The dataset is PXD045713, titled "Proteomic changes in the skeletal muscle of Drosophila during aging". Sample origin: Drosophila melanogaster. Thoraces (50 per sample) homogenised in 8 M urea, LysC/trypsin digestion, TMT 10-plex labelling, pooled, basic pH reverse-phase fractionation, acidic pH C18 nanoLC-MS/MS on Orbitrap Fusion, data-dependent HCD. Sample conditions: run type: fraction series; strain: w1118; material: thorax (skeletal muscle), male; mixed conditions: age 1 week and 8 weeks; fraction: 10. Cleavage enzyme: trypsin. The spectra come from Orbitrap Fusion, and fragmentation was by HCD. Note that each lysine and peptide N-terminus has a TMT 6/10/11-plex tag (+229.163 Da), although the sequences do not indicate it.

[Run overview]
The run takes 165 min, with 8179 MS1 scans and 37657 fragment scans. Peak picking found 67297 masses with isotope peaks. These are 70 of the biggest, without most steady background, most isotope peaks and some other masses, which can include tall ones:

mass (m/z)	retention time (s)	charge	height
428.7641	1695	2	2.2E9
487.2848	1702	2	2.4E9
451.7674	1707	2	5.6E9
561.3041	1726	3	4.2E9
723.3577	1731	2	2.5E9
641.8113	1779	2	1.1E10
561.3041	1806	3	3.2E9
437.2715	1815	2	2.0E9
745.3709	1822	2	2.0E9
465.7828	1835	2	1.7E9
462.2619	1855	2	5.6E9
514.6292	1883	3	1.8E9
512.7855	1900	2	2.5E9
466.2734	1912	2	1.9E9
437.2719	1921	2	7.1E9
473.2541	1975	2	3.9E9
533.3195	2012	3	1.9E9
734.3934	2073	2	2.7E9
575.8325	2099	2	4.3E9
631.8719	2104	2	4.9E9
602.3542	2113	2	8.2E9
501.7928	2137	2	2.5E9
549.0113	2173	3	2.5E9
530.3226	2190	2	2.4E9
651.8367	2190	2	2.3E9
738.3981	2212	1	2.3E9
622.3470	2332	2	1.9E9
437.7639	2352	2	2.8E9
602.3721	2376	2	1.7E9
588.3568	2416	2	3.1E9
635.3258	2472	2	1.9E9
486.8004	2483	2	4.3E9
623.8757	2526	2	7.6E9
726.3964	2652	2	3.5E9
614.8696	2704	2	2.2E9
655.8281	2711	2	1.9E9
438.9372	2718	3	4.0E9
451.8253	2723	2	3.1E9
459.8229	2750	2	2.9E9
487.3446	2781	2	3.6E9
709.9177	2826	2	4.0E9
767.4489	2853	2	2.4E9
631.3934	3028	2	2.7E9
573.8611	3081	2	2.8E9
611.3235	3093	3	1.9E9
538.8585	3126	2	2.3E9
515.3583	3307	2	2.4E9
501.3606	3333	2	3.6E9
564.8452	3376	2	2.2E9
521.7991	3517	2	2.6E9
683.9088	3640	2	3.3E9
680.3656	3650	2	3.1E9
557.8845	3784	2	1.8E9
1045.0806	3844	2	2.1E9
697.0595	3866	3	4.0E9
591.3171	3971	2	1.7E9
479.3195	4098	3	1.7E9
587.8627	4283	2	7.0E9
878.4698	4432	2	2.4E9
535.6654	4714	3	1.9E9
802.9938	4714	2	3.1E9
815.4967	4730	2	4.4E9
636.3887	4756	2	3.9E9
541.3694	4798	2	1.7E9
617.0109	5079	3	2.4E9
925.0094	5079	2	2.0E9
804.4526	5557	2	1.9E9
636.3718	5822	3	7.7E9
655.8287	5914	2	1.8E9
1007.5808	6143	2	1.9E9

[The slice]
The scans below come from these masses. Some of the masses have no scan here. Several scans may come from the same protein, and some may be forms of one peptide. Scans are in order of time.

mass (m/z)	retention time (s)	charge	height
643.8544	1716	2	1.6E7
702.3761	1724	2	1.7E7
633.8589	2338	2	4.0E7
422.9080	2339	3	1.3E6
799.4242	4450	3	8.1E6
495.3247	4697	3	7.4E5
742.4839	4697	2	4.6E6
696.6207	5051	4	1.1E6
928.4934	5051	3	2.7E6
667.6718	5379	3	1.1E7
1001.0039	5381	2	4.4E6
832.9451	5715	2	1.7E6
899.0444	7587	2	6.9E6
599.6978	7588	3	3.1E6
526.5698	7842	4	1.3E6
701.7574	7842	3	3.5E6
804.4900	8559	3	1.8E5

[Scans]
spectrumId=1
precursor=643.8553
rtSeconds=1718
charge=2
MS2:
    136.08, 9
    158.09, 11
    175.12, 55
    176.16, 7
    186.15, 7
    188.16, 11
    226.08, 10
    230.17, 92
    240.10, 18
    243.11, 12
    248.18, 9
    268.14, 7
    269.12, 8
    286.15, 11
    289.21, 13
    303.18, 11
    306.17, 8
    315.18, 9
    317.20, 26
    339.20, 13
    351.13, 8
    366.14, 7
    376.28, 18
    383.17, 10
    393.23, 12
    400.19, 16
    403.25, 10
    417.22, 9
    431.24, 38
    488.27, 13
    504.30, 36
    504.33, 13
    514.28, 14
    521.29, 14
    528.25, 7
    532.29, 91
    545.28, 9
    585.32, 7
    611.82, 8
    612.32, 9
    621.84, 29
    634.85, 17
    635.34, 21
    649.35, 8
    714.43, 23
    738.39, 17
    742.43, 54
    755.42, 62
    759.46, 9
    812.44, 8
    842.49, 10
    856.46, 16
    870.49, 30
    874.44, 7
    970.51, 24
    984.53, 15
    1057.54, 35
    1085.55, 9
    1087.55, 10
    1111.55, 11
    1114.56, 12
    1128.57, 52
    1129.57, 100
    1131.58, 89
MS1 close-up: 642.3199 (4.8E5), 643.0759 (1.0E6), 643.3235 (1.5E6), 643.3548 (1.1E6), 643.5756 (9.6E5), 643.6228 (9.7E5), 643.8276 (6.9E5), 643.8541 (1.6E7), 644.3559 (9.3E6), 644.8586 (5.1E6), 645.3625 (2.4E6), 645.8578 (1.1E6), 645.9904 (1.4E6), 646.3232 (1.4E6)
Best candidate: SNTPLQNQR
Estimated confidence: 99%
Protein: Epidermal growth factor receptor pathway substrate clone 15, isoform A (Eps-15, Q9W111)
Peaks accounted for: 158.09 y1-NH3, 175.12 y1, 230.17 tag ion, 243.11 internal-QN, 286.15 y2-NH3, 289.21 a1, 303.18 y2, 317.20 b1, 339.20 internal-PLQ, 400.19 y3-NH3, 403.25 a2, 417.22 y3, 431.24 b2, 504.30 a3, 514.28 b3-H2O, 528.25 y4-NH3, 532.29 b3, 545.28 y4, 612.32 b4-NH3, 634.85 prec-H2O^2+, 635.34 prec-NH3^2+, 714.43 a5, 738.39 y6-NH3, 742.43 b5, 755.42 y6, 842.49 a6, 856.46 y7, 870.49 b6, 970.51 y8, 984.53 b7

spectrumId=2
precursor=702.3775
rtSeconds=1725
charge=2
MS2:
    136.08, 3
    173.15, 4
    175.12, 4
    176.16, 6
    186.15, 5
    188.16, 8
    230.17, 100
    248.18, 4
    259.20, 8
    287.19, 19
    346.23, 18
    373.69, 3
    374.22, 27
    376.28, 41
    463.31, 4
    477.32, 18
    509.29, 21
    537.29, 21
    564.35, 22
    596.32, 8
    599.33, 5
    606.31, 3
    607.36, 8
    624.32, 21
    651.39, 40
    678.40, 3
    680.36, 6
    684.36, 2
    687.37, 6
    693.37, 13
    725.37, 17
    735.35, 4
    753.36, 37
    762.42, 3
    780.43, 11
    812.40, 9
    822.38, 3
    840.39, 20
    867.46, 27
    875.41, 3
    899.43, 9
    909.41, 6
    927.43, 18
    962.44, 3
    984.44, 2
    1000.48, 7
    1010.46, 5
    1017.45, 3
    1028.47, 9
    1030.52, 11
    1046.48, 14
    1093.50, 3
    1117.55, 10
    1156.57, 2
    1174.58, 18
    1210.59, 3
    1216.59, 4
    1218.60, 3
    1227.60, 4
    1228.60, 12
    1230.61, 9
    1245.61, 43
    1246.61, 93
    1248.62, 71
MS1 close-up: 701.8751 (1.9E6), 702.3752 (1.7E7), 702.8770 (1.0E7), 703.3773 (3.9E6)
Best candidate: GSYSESSTK
Estimated confidence: 99%
Protein: LP05054p (Dmel\CG3702, Q9VQX6)
Peaks accounted for: 136.08 Y immonium, 230.17 tag ion, 259.20 a1, 287.19 b1, 346.23 a2, 374.22 b2, 376.28 y1, 477.32 y2, 509.29 a3, 537.29 b3, 564.35 y3, 596.32 a4, 606.31 b4-H2O, 624.32 b4, 651.39 y4, 693.37 prec-H2O^2+, 725.37 a5, 735.35 b5-H2O, 753.36 b5, 762.42 y5-H2O, 780.43 y5, 812.40 a6, 822.38 b6-H2O, 840.39 b6, 867.46 y6, 899.43 a7, 909.41 b7-H2O, 927.43 b7, 1000.48 a8, 1010.46 b8-H2O, 1028.47 b8, 1030.52 y7, 1117.55 y8

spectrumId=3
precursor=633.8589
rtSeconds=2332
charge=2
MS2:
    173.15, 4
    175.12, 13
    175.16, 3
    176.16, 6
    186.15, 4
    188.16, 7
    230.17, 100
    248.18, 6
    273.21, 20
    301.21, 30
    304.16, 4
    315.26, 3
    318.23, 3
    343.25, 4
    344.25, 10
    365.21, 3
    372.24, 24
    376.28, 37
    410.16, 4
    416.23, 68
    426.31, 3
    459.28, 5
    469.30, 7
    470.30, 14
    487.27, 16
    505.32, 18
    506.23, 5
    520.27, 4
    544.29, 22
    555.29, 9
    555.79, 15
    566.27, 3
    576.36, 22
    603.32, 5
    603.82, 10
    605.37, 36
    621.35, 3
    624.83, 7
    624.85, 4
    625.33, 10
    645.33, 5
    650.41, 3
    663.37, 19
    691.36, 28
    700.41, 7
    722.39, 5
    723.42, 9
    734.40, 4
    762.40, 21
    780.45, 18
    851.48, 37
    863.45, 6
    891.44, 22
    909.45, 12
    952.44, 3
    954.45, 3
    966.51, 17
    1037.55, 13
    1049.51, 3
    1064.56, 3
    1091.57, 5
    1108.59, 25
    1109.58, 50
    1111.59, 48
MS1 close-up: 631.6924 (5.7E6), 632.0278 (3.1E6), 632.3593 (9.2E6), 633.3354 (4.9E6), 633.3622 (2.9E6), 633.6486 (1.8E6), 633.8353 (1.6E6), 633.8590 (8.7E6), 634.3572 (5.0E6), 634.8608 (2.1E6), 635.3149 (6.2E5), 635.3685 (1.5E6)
Best candidate: ADAGFAEK
Estimated confidence: 99%
Protein: Intermembrane lipid transfer protein Vps13 (Vps13, A1Z713)
Peaks accounted for: 230.17 tag ion, 273.21 a1, 301.21 b1, 376.28 y1, 416.23 b2, 459.28 a3, 487.27 b3, 505.32 y2, 544.29 b4, 576.36 y3, 624.85 prec-H2O^2+, 663.37 a5, 691.36 b5, 723.42 y4, 734.40 a6, 762.40 b6, 780.45 y5, 851.48 y6, 863.45 a7, 891.44 b7, 966.51 y7

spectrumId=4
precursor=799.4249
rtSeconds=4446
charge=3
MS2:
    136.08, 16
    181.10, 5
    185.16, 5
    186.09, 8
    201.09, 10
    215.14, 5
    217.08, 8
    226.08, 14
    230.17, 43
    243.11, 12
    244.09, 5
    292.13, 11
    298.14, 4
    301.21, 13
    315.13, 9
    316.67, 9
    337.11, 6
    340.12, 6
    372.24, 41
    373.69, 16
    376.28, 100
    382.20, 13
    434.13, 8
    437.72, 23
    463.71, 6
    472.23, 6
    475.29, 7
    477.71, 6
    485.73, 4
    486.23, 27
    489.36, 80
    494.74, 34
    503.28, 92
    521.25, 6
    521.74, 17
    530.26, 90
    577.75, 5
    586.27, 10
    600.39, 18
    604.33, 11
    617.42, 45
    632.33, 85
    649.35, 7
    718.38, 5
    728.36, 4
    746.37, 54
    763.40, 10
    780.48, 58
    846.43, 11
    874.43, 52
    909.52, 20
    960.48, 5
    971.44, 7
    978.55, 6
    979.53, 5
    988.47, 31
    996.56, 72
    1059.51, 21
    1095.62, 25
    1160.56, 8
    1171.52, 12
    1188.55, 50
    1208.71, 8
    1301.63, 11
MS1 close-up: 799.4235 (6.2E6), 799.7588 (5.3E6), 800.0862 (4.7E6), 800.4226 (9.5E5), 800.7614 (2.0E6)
Best candidate: AAMENQNAELVSEYQLK
Estimated confidence: 99%
Protein: Epidermal growth factor receptor pathway substrate clone 15, isoform A (Eps-15, Q9W111)
Peaks accounted for: 136.08 Y immonium, 186.09 internal-NA, 201.09 internal-AE, 217.08 internal-SE, 226.08 internal-EN-H2O, 230.17 tag ion, 243.11 internal-NQ, 244.09 internal-EN, 292.13 internal-YQ, 301.21 b1, 315.13 internal-NAE, 372.24 b2, 376.28 y1, 475.29 a3, 489.36 y2, 503.28 b3, 600.39 y3-NH3, 604.33 a4, 617.42 y3, 632.33 b4, 718.38 a5, 728.36 b5-H2O, 746.37 b5, 780.48 y4, 846.43 a6, 874.43 b6, 909.52 y5, 960.48 a7, 971.44 b7-NH3, 978.55 y6-H2O, 979.53 y6-NH3, 988.47 b7, 996.56 y6, 1059.51 b8, 1095.62 y7, 1160.56 a9, 1171.52 b9-NH3, 1188.55 b9, 1208.71 y8, 1301.63 b10

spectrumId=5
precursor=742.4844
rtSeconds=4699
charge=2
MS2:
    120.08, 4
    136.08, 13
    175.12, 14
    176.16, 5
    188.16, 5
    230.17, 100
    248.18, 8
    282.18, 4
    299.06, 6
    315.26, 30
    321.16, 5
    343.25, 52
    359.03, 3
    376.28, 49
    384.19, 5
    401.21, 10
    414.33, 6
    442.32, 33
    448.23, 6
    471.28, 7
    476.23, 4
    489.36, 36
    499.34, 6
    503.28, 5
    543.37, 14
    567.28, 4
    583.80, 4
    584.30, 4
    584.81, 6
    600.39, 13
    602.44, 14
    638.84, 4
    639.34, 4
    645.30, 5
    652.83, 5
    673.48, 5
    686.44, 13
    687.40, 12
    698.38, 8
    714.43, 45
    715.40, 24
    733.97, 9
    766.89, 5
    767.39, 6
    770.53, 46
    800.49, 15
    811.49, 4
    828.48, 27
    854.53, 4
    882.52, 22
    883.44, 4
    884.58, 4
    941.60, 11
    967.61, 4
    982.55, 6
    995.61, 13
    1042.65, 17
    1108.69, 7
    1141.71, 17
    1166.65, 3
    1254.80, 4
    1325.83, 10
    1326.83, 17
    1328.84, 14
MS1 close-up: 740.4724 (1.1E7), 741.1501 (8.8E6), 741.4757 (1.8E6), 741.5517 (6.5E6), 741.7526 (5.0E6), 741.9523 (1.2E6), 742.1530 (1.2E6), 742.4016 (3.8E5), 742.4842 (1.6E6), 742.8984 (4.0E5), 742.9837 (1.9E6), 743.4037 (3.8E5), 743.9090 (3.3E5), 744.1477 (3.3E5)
Best candidate: IVTGNPAILK
Estimated confidence: 99%
Protein: RE18748p (Mterf4, Q8SXK0)
Peaks accounted for: 230.17 tag ion, 282.18 internal-PAI, 315.26 a1, 343.25 b1, 376.28 y1, 414.33 a2, 442.32 b2, 489.36 y2, 543.37 b3, 600.39 b4, 602.44 y3, 673.48 y4, 686.44 a5, 714.43 b5, 733.97 prec-NH3^2+, 770.53 y5, 811.49 b6, 854.53 a7, 882.52 b7, 884.58 y6, 941.60 y7, 967.61 a8, 995.61 b8, 1042.65 y8, 1108.69 b9, 1141.71 y9

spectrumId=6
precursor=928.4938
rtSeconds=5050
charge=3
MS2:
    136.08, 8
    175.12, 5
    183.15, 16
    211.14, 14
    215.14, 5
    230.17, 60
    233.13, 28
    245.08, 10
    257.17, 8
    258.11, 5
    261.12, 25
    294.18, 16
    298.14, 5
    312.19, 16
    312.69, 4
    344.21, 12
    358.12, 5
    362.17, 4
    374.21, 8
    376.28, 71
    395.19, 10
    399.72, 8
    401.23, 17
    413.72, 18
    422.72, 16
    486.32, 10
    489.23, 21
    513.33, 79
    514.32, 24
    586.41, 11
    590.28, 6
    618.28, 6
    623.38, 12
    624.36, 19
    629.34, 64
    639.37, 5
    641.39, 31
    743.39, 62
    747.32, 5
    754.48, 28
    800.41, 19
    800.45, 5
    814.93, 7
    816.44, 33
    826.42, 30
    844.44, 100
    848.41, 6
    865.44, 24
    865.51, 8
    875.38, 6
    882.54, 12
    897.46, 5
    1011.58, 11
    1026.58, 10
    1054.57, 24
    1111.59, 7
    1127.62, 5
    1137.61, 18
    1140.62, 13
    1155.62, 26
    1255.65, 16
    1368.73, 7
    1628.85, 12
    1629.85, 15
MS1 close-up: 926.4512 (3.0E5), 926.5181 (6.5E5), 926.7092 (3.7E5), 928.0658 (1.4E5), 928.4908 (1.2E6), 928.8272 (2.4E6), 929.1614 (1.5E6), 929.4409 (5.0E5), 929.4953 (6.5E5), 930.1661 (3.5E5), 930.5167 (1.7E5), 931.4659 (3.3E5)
Best candidate: NGIDNTPLTPYLDEEQLQHK
Estimated confidence: 99%
Protein: LD23561p (Dmel\CG5854, Q9VCF8)
Peaks accounted for: 136.08 Y immonium, 183.15 internal-PL-CO, 211.14 internal-PL, 215.14 internal-LT, 230.17 tag ion, 233.13 internal-PY-CO, 245.08 internal-DE, 257.17 y2^2+, 258.11 internal-EQ, 261.12 internal-PY, 294.18 internal-TPL-H2O, 312.19 internal-TPL, 312.69 y3-NH3^2+, 344.21 b1, 362.17 internal-TPY, 374.21 internal-PYL, 376.28 y1, 401.23 b2, 486.32 a3, 489.23 internal-PYLD, 513.33 y2, 514.32 b3, 618.28 internal-PYLDE, 623.38 y3-H2O, 624.36 y3-NH3, 629.34 b4, 641.39 y3, 743.39 b5, 747.32 internal-PYLDEE, 754.48 y4, 814.93 y11^2+, 816.44 a6, 826.42 b6-H2O, 844.44 b6, 865.51 y5-NH3, 882.54 y5, 1011.58 y6, 1026.58 a8, 1054.57 b8, 1127.62 a9, 1137.61 b9-H2O, 1140.62 y7, 1155.62 b9, 1255.65 y8, 1368.73 y9, 1628.85 y11, 1629.85 y11 isotope

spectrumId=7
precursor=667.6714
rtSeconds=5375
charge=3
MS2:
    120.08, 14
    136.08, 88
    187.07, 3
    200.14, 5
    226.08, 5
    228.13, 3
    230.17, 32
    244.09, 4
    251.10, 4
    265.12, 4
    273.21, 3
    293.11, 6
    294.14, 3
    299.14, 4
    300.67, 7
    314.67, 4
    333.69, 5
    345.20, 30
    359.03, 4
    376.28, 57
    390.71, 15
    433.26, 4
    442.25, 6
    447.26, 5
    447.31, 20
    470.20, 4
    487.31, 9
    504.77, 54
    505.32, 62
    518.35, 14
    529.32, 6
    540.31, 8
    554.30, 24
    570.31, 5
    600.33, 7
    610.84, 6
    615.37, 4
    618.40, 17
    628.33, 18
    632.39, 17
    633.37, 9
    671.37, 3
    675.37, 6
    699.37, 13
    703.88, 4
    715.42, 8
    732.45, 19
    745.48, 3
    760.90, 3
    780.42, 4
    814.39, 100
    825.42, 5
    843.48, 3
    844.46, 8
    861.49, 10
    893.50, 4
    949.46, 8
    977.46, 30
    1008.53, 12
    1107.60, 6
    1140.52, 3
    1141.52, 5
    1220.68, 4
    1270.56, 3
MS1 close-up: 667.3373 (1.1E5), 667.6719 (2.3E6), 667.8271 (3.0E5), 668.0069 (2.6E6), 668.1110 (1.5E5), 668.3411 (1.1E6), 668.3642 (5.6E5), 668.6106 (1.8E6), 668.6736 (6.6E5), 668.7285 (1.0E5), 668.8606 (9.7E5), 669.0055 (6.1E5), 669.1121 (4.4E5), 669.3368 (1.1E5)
Best candidate: DPWADYYENLEK
Estimated confidence: 99%
Protein: glycogenin glucosyltransferase (Gyg, A0A0B4LFW5)
Peaks accounted for: 136.08 Y immonium, 187.07 internal-AD, 200.14 internal-NL-CO, 226.08 internal-EN-H2O, 228.13 internal-NL, 230.17 tag ion, 244.09 internal-EN, 265.12 internal-YE-CO, 293.11 internal-YE, 345.20 b1, 376.28 y1, 442.25 b2, 470.20 internal-PWAD, 487.31 y2-H2O, 505.32 y2, 600.33 a3, 618.40 y3, 628.33 b3, 671.37 a4, 699.37 b4, 715.42 y4-NH3, 732.45 y4, 814.39 b5, 843.48 y5-H2O, 844.46 y5-NH3, 861.49 y5, 949.46 a6, 977.46 b6, 1140.52 b7

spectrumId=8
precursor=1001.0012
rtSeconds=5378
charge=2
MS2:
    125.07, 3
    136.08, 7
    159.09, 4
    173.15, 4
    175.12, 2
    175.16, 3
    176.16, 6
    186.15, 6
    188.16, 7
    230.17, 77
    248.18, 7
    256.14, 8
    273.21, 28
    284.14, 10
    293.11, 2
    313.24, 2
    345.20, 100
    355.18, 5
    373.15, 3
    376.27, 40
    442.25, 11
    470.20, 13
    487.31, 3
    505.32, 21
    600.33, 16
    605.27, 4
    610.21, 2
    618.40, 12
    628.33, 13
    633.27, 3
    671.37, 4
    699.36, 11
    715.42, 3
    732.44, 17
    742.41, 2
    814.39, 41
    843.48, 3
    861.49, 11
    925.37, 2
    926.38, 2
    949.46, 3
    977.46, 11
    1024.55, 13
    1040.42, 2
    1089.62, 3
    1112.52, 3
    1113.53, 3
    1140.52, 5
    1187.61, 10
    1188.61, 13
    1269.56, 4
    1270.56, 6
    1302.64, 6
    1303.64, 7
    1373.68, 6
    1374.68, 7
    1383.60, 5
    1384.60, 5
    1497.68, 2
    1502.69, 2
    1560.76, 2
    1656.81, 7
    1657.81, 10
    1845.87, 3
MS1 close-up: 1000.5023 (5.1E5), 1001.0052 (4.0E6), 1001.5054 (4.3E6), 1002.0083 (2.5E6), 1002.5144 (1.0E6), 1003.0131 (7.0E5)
Same neutral mass as scan 7, in a different charge state and at about the same time. Recurring here: that scan's b5, b6, b7, y1, y2, y3, y4 and y5.
Best candidate: DPWADYYENLEK
Estimated confidence: 99%
Protein: glycogenin glucosyltransferase (Gyg, A0A0B4LFW5)
Peaks accounted for: 136.08 Y immonium, 159.09 W immonium, 230.17 tag ion, 256.14 internal-PW-CO, 284.14 internal-PW, 293.11 internal-YE, 345.20 b1, 355.18 internal-PWA, 373.15 internal-WAD, 376.27 y1, 442.25 b2, 470.20 internal-PWAD, 487.31 y2-H2O, 505.32 y2, 600.33 a3, 618.40 y3, 628.33 b3, 633.27 internal-PWADY, 671.37 a4, 699.36 b4, 715.42 y4-NH3, 732.44 y4, 814.39 b5, 843.48 y5-H2O, 861.49 y5, 949.46 a6, 977.46 b6, 1024.55 y6, 1112.52 a7, 1113.53 a7 isotope, 1140.52 b7, 1187.61 y7, 1188.61 y7 isotope, 1269.56 b8, 1270.56 b8 isotope, 1302.64 y8, 1303.64 y8 isotope, 1373.68 y9, 1374.68 y9 isotope, 1383.60 b9, 1384.60 b9 isotope, 1656.81 y11, 1657.81 y11 isotope

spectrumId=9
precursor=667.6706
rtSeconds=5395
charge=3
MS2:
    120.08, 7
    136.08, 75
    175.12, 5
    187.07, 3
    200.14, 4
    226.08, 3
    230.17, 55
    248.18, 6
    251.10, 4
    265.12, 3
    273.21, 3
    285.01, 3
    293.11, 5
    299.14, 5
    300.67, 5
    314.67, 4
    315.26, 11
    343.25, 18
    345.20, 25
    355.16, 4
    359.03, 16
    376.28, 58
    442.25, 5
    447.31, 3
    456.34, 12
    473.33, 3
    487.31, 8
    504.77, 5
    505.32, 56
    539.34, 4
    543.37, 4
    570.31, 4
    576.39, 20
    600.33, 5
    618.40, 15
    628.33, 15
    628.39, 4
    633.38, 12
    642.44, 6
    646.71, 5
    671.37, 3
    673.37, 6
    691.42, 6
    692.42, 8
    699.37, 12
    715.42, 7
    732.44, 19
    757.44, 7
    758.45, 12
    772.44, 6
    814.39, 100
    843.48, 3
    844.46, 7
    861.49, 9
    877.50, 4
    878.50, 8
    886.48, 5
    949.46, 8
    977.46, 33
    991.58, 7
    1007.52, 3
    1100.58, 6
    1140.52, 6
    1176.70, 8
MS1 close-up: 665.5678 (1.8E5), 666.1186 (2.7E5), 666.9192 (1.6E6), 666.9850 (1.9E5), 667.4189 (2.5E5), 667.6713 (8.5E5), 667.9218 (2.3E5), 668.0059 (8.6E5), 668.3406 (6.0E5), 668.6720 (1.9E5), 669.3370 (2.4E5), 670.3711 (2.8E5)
The same neutral mass as scan 8, at another charge and at about the same time. The peaks in common include scan 8's b5, b6, b7, y1, y2, y3, y4 and y5.
Best candidate: DPWADYYENLEK
Estimated confidence: 99%
Protein: glycogenin glucosyltransferase (Gyg, A0A0B4LFW5)
Peaks accounted for: 136.08 Y immonium, 187.07 internal-AD, 230.17 tag ion, 265.12 internal-YE-CO, 293.11 internal-YE, 345.20 b1, 376.28 y1, 442.25 b2, 487.31 y2-H2O, 505.32 y2, 600.33 a3, 618.40 y3, 628.33 b3, 671.37 a4, 699.37 b4, 715.42 y4-NH3, 732.44 y4, 814.39 b5, 843.48 y5-H2O, 844.46 y5-NH3, 861.49 y5, 949.46 a6, 977.46 b6, 1007.52 y6-NH3, 1140.52 b7

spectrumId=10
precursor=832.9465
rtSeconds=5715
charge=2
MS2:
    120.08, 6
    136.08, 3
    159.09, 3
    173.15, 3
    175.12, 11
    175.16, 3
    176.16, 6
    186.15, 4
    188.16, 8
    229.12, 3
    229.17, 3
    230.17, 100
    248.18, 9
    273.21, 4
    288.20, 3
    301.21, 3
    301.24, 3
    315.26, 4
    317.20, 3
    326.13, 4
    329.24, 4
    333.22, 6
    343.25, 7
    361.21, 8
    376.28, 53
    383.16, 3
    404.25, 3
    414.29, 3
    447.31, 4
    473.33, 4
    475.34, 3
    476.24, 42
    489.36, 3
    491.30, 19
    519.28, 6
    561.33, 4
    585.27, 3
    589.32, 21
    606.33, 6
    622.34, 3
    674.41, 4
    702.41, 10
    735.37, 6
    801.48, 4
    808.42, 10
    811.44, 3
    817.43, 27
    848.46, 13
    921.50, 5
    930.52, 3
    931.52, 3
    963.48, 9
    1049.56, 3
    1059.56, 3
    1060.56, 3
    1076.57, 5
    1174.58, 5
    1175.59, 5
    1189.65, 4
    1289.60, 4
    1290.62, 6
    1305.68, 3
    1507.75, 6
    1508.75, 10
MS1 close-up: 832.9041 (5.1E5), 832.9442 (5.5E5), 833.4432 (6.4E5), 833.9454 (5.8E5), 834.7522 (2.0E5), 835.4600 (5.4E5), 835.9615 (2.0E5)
Best candidate: MDLIDLEDDK
Estimated confidence: 99%
Protein: Transitional endoplasmic reticulum ATPase TER94 (TER94, Q7KN62)
Peaks accounted for: 229.12 internal-DL, 230.17 tag ion, 333.22 a1, 361.21 b1, 376.28 y1, 476.24 b2, 491.30 y2, 561.33 a3, 589.32 b3, 606.33 y3, 674.41 a4, 702.41 b4, 735.37 y4, 817.43 b5, 848.46 y5, 930.52 b6, 931.52 b6 isotope, 963.48 y6, 1059.56 b7, 1060.56 b7 isotope, 1076.57 y7, 1174.58 b8, 1175.59 b8 isotope, 1189.65 y8, 1289.60 b9, 1290.62 b9 isotope

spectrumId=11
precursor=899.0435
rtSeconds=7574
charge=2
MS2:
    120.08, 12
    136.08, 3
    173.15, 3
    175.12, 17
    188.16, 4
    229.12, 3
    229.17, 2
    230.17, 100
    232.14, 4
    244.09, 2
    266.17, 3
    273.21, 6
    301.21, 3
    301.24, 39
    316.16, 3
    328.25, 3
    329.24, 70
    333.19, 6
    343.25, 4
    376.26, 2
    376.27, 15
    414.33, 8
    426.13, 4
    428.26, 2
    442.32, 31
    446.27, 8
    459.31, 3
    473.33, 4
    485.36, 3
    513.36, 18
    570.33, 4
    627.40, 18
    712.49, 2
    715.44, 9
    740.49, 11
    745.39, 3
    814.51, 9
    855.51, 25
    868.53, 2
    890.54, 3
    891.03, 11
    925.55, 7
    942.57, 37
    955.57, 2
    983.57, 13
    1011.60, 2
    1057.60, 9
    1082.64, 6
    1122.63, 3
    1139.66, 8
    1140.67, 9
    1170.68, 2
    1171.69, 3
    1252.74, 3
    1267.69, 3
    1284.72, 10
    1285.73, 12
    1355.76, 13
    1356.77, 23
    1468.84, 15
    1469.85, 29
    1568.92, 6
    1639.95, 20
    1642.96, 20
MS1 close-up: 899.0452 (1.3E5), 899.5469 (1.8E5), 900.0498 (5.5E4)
Best candidate: VIANLDQVGLVLTGR
Estimated confidence: 99%
Protein: Intermembrane lipid transfer protein Vps13 (Vps13, A1Z713)
Peaks accounted for: 175.12 y1, 229.12 internal-LD, 230.17 tag ion, 232.14 y2, 244.09 internal-DQ, 301.24 a1, 316.16 y3-NH3, 329.24 b1, 333.19 y3, 414.33 a2, 428.26 y4-H2O, 442.32 b2, 446.27 y4, 485.36 a3, 513.36 b3, 627.40 b4, 712.49 a5, 715.44 y7, 740.49 b5, 814.51 y8, 855.51 b6, 925.55 y9-NH3, 942.57 y9, 955.57 a7, 983.57 b7, 1057.60 y10, 1082.64 b8, 1122.63 b9-NH3, 1139.66 b9, 1140.67 b9 isotope, 1170.68 y11, 1171.69 y11 isotope, 1252.74 b10, 1267.69 y12-NH3, 1284.72 y12, 1285.73 y12 isotope, 1355.76 y13, 1468.84 y14

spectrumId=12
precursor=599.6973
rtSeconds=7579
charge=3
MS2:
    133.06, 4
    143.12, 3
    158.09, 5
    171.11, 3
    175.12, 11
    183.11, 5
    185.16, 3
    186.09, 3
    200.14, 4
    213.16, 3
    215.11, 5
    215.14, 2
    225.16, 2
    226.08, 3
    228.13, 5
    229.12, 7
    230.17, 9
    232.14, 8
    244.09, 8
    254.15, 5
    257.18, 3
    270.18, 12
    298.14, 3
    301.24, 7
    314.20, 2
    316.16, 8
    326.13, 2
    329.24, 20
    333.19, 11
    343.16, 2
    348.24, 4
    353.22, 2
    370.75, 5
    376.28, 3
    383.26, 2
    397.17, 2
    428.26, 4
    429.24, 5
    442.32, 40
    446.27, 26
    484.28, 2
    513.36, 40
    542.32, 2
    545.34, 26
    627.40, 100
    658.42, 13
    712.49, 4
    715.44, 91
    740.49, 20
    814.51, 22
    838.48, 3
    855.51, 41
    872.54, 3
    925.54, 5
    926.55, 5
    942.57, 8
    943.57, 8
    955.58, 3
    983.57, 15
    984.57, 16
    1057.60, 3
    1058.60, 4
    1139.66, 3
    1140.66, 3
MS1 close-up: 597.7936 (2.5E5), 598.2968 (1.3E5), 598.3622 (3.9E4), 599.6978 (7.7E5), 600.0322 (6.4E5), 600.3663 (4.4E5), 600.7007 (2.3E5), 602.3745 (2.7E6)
Same neutral mass as scan 11, at another charge and at about the same time. Shared peaks include scan 11's y1, y2, y3, y4, y7, y8, y9 and y10.
Best candidate: VIANLDQVGLVLTGR
Estimated confidence: 99%
Protein: Intermembrane lipid transfer protein Vps13 (Vps13, A1Z713)
Peaks accounted for: 143.12 internal-GL-CO, 158.09 y1-NH3, 171.11 internal-GL, 175.12 y1, 185.16 internal-LV-CO, 186.09 internal-AN, 200.14 internal-NL-CO, 213.16 internal-LV, 215.11 y2-NH3, 215.14 internal-LT, 228.13 internal-NL, 229.12 internal-LD, 230.17 tag ion, 232.14 y2, 244.09 internal-DQ, 270.18 internal-VGL, 301.24 a1, 314.20 internal-VLT, 316.16 y3-NH3, 329.24 b1, 333.19 y3, 343.16 internal-NLD, 383.26 internal-GLVL, 428.26 y4-H2O, 429.24 y4-NH3, 442.32 b2, 446.27 y4, 513.36 b3, 545.34 y5, 627.40 b4, 658.42 y6, 712.49 a5, 715.44 y7, 740.49 b5, 814.51 y8, 838.48 b6-NH3, 855.51 b6, 925.54 y9-NH3, 926.55 y9-NH3 isotope, 942.57 y9, 943.57 y9 isotope, 955.58 a7, 983.57 b7, 984.57 b7 isotope, 1057.60 y10, 1058.60 y10 isotope, 1139.66 b9, 1140.66 b9 isotope

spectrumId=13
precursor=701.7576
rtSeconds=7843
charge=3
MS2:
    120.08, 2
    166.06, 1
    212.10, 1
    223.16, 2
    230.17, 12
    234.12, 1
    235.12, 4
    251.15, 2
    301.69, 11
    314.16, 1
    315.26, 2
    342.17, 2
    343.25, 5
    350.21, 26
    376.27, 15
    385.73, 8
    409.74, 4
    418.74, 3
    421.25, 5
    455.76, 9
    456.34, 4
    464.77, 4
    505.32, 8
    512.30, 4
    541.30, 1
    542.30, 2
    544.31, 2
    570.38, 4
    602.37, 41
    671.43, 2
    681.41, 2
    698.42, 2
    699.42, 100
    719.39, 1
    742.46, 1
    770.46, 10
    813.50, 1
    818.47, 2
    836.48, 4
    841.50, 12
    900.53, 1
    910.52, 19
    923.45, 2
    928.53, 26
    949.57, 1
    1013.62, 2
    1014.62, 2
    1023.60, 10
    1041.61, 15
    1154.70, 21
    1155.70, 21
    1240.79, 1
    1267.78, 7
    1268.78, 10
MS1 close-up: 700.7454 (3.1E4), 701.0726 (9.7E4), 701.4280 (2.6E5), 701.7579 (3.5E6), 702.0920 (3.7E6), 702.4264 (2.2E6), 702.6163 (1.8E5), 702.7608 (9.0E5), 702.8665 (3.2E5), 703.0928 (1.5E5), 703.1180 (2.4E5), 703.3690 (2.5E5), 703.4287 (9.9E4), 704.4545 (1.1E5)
Best candidate: LLNEAASILLHPPEK
Estimated confidence: 99%
Protein: glycogenin glucosyltransferase (Gyg, A0A0B4LFW5)
Peaks accounted for: 223.16 internal-LH-CO, 230.17 tag ion, 235.12 internal-HP, 251.15 internal-LH, 301.69 y3^2+, 315.26 a1, 343.25 b1, 350.21 y4^2+, 376.27 y1, 409.74 y5-H2O^2+, 418.74 y5^2+, 456.34 b2, 505.32 y2, 570.38 b3, 602.37 y3, 671.43 a4, 681.41 b4-H2O, 699.42 b4, 742.46 a5, 770.46 b5, 813.50 a6, 818.47 y5-H2O, 836.48 y5, 841.50 b6, 900.53 a7, 910.52 b7-H2O, 928.53 b7, 949.57 y6, 1013.62 a8, 1014.62 a8 isotope, 1023.60 b8-H2O, 1041.61 b8, 1154.70 b9, 1155.70 b9 isotope, 1267.78 b10, 1268.78 b10 isotope

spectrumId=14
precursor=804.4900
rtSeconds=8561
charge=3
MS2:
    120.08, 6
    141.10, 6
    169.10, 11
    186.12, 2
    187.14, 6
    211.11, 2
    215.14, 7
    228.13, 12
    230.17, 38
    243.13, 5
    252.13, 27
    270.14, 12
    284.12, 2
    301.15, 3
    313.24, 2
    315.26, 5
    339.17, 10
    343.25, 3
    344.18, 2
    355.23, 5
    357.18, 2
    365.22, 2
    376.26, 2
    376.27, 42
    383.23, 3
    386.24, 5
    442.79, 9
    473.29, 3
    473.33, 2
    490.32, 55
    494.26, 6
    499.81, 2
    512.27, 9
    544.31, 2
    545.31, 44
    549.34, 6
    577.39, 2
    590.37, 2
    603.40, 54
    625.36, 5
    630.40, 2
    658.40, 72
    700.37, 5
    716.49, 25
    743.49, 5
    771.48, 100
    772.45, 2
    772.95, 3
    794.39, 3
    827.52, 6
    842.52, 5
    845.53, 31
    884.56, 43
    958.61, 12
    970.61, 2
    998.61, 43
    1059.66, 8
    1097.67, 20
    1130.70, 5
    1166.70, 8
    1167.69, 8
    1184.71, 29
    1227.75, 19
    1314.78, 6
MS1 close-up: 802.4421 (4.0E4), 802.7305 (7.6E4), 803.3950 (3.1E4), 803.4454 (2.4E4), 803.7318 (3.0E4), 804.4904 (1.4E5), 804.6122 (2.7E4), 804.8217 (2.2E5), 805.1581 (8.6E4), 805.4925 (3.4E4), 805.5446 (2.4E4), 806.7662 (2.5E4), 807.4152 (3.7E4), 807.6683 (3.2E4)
Best candidate: LSDIIINVSPATIELLNK
Estimated confidence: 99%
Protein: Intermembrane lipid transfer protein Vps13 (Vps13, A1Z713)
Peaks accounted for: 141.10 internal-PA-CO, 169.10 internal-PA, 187.14 internal-TI-CO, 215.14 internal-TI, 228.13 internal-IN, 230.17 tag ion, 243.13 internal-IE, 252.13 internal-PAT-H2O, 270.14 internal-PAT, 301.15 internal-NVS, 315.26 a1, 343.25 b1, 344.18 internal-TIE, 357.18 internal-SPAT, 376.27 y1, 383.23 internal-PATI, 473.29 y2-NH3, 490.32 y2, 512.27 internal-PATIE, 545.31 b3, 603.40 y3, 625.36 internal-PATIEL, 630.40 a4, 658.40 b4, 716.49 y4, 743.49 a5, 771.48 b5, 827.52 y5-H2O, 845.53 y5, 884.56 b6, 958.61 y6, 970.61 a7, 998.61 b7, 1059.66 y7, 1097.67 b8, 1130.70 y8, 1166.70 b9-H2O, 1167.69 b9-H2O isotope, 1184.71 b9, 1227.75 y9, 1314.78 y10

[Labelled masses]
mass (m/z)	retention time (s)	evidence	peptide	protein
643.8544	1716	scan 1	SNTPLQNQR	Eps-15
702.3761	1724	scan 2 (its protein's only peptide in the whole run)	GSYSESSTK	LP05054p (Q9VQX6) (rests on one peptide)
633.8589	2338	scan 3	ADAGFAEK	Vps13
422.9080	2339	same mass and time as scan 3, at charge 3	ADAGFAEK	Vps13
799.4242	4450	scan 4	AAMENQNAELVSEYQLK	Eps-15
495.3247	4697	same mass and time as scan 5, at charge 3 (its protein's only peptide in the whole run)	IVTGNPAILK	Mterf4 (rests on one peptide)
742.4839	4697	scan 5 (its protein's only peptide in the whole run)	IVTGNPAILK	Mterf4 (rests on one peptide)
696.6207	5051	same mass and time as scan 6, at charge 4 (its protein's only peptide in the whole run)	NGIDNTPLTPYLDEEQLQHK	LD23561p (Q9VCF8) (rests on one peptide)
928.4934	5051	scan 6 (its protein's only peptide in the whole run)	NGIDNTPLTPYLDEEQLQHK	LD23561p (Q9VCF8) (rests on one peptide)
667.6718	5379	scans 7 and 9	DPWADYYENLEK	Gyg
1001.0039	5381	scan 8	DPWADYYENLEK	Gyg
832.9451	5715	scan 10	MDLIDLEDDK	TER94
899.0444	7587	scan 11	VIANLDQVGLVLTGR	Vps13
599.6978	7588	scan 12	VIANLDQVGLVLTGR	Vps13
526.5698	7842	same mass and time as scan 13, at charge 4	LLNEAASILLHPPEK	Gyg
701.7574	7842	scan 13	LLNEAASILLHPPEK	Gyg
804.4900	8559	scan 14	LSDIIINVSPATIELLNK	Vps13

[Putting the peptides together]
- Scans 1 and 4: 2 peptides of Epidermal growth factor receptor pathway substrate clone 15, isoform A (Eps-15, Q9W111). These scans cover residues 604-620 and 934-942 of its 1253 residues.
- Scans 3, 11, 12 and 14: 3 peptides of Intermembrane lipid transfer protein Vps13 (Vps13, A1Z713). These scans cover residues 133-140, 1100-1114 and 1721-1738 of its 3321 residues.
- Scans 7, 8, 9 and 13: 2 peptides of glycogenin glucosyltransferase (Gyg, A0A0B4LFW5). These scans cover residues 330-341 and 582-596 of its 699 residues.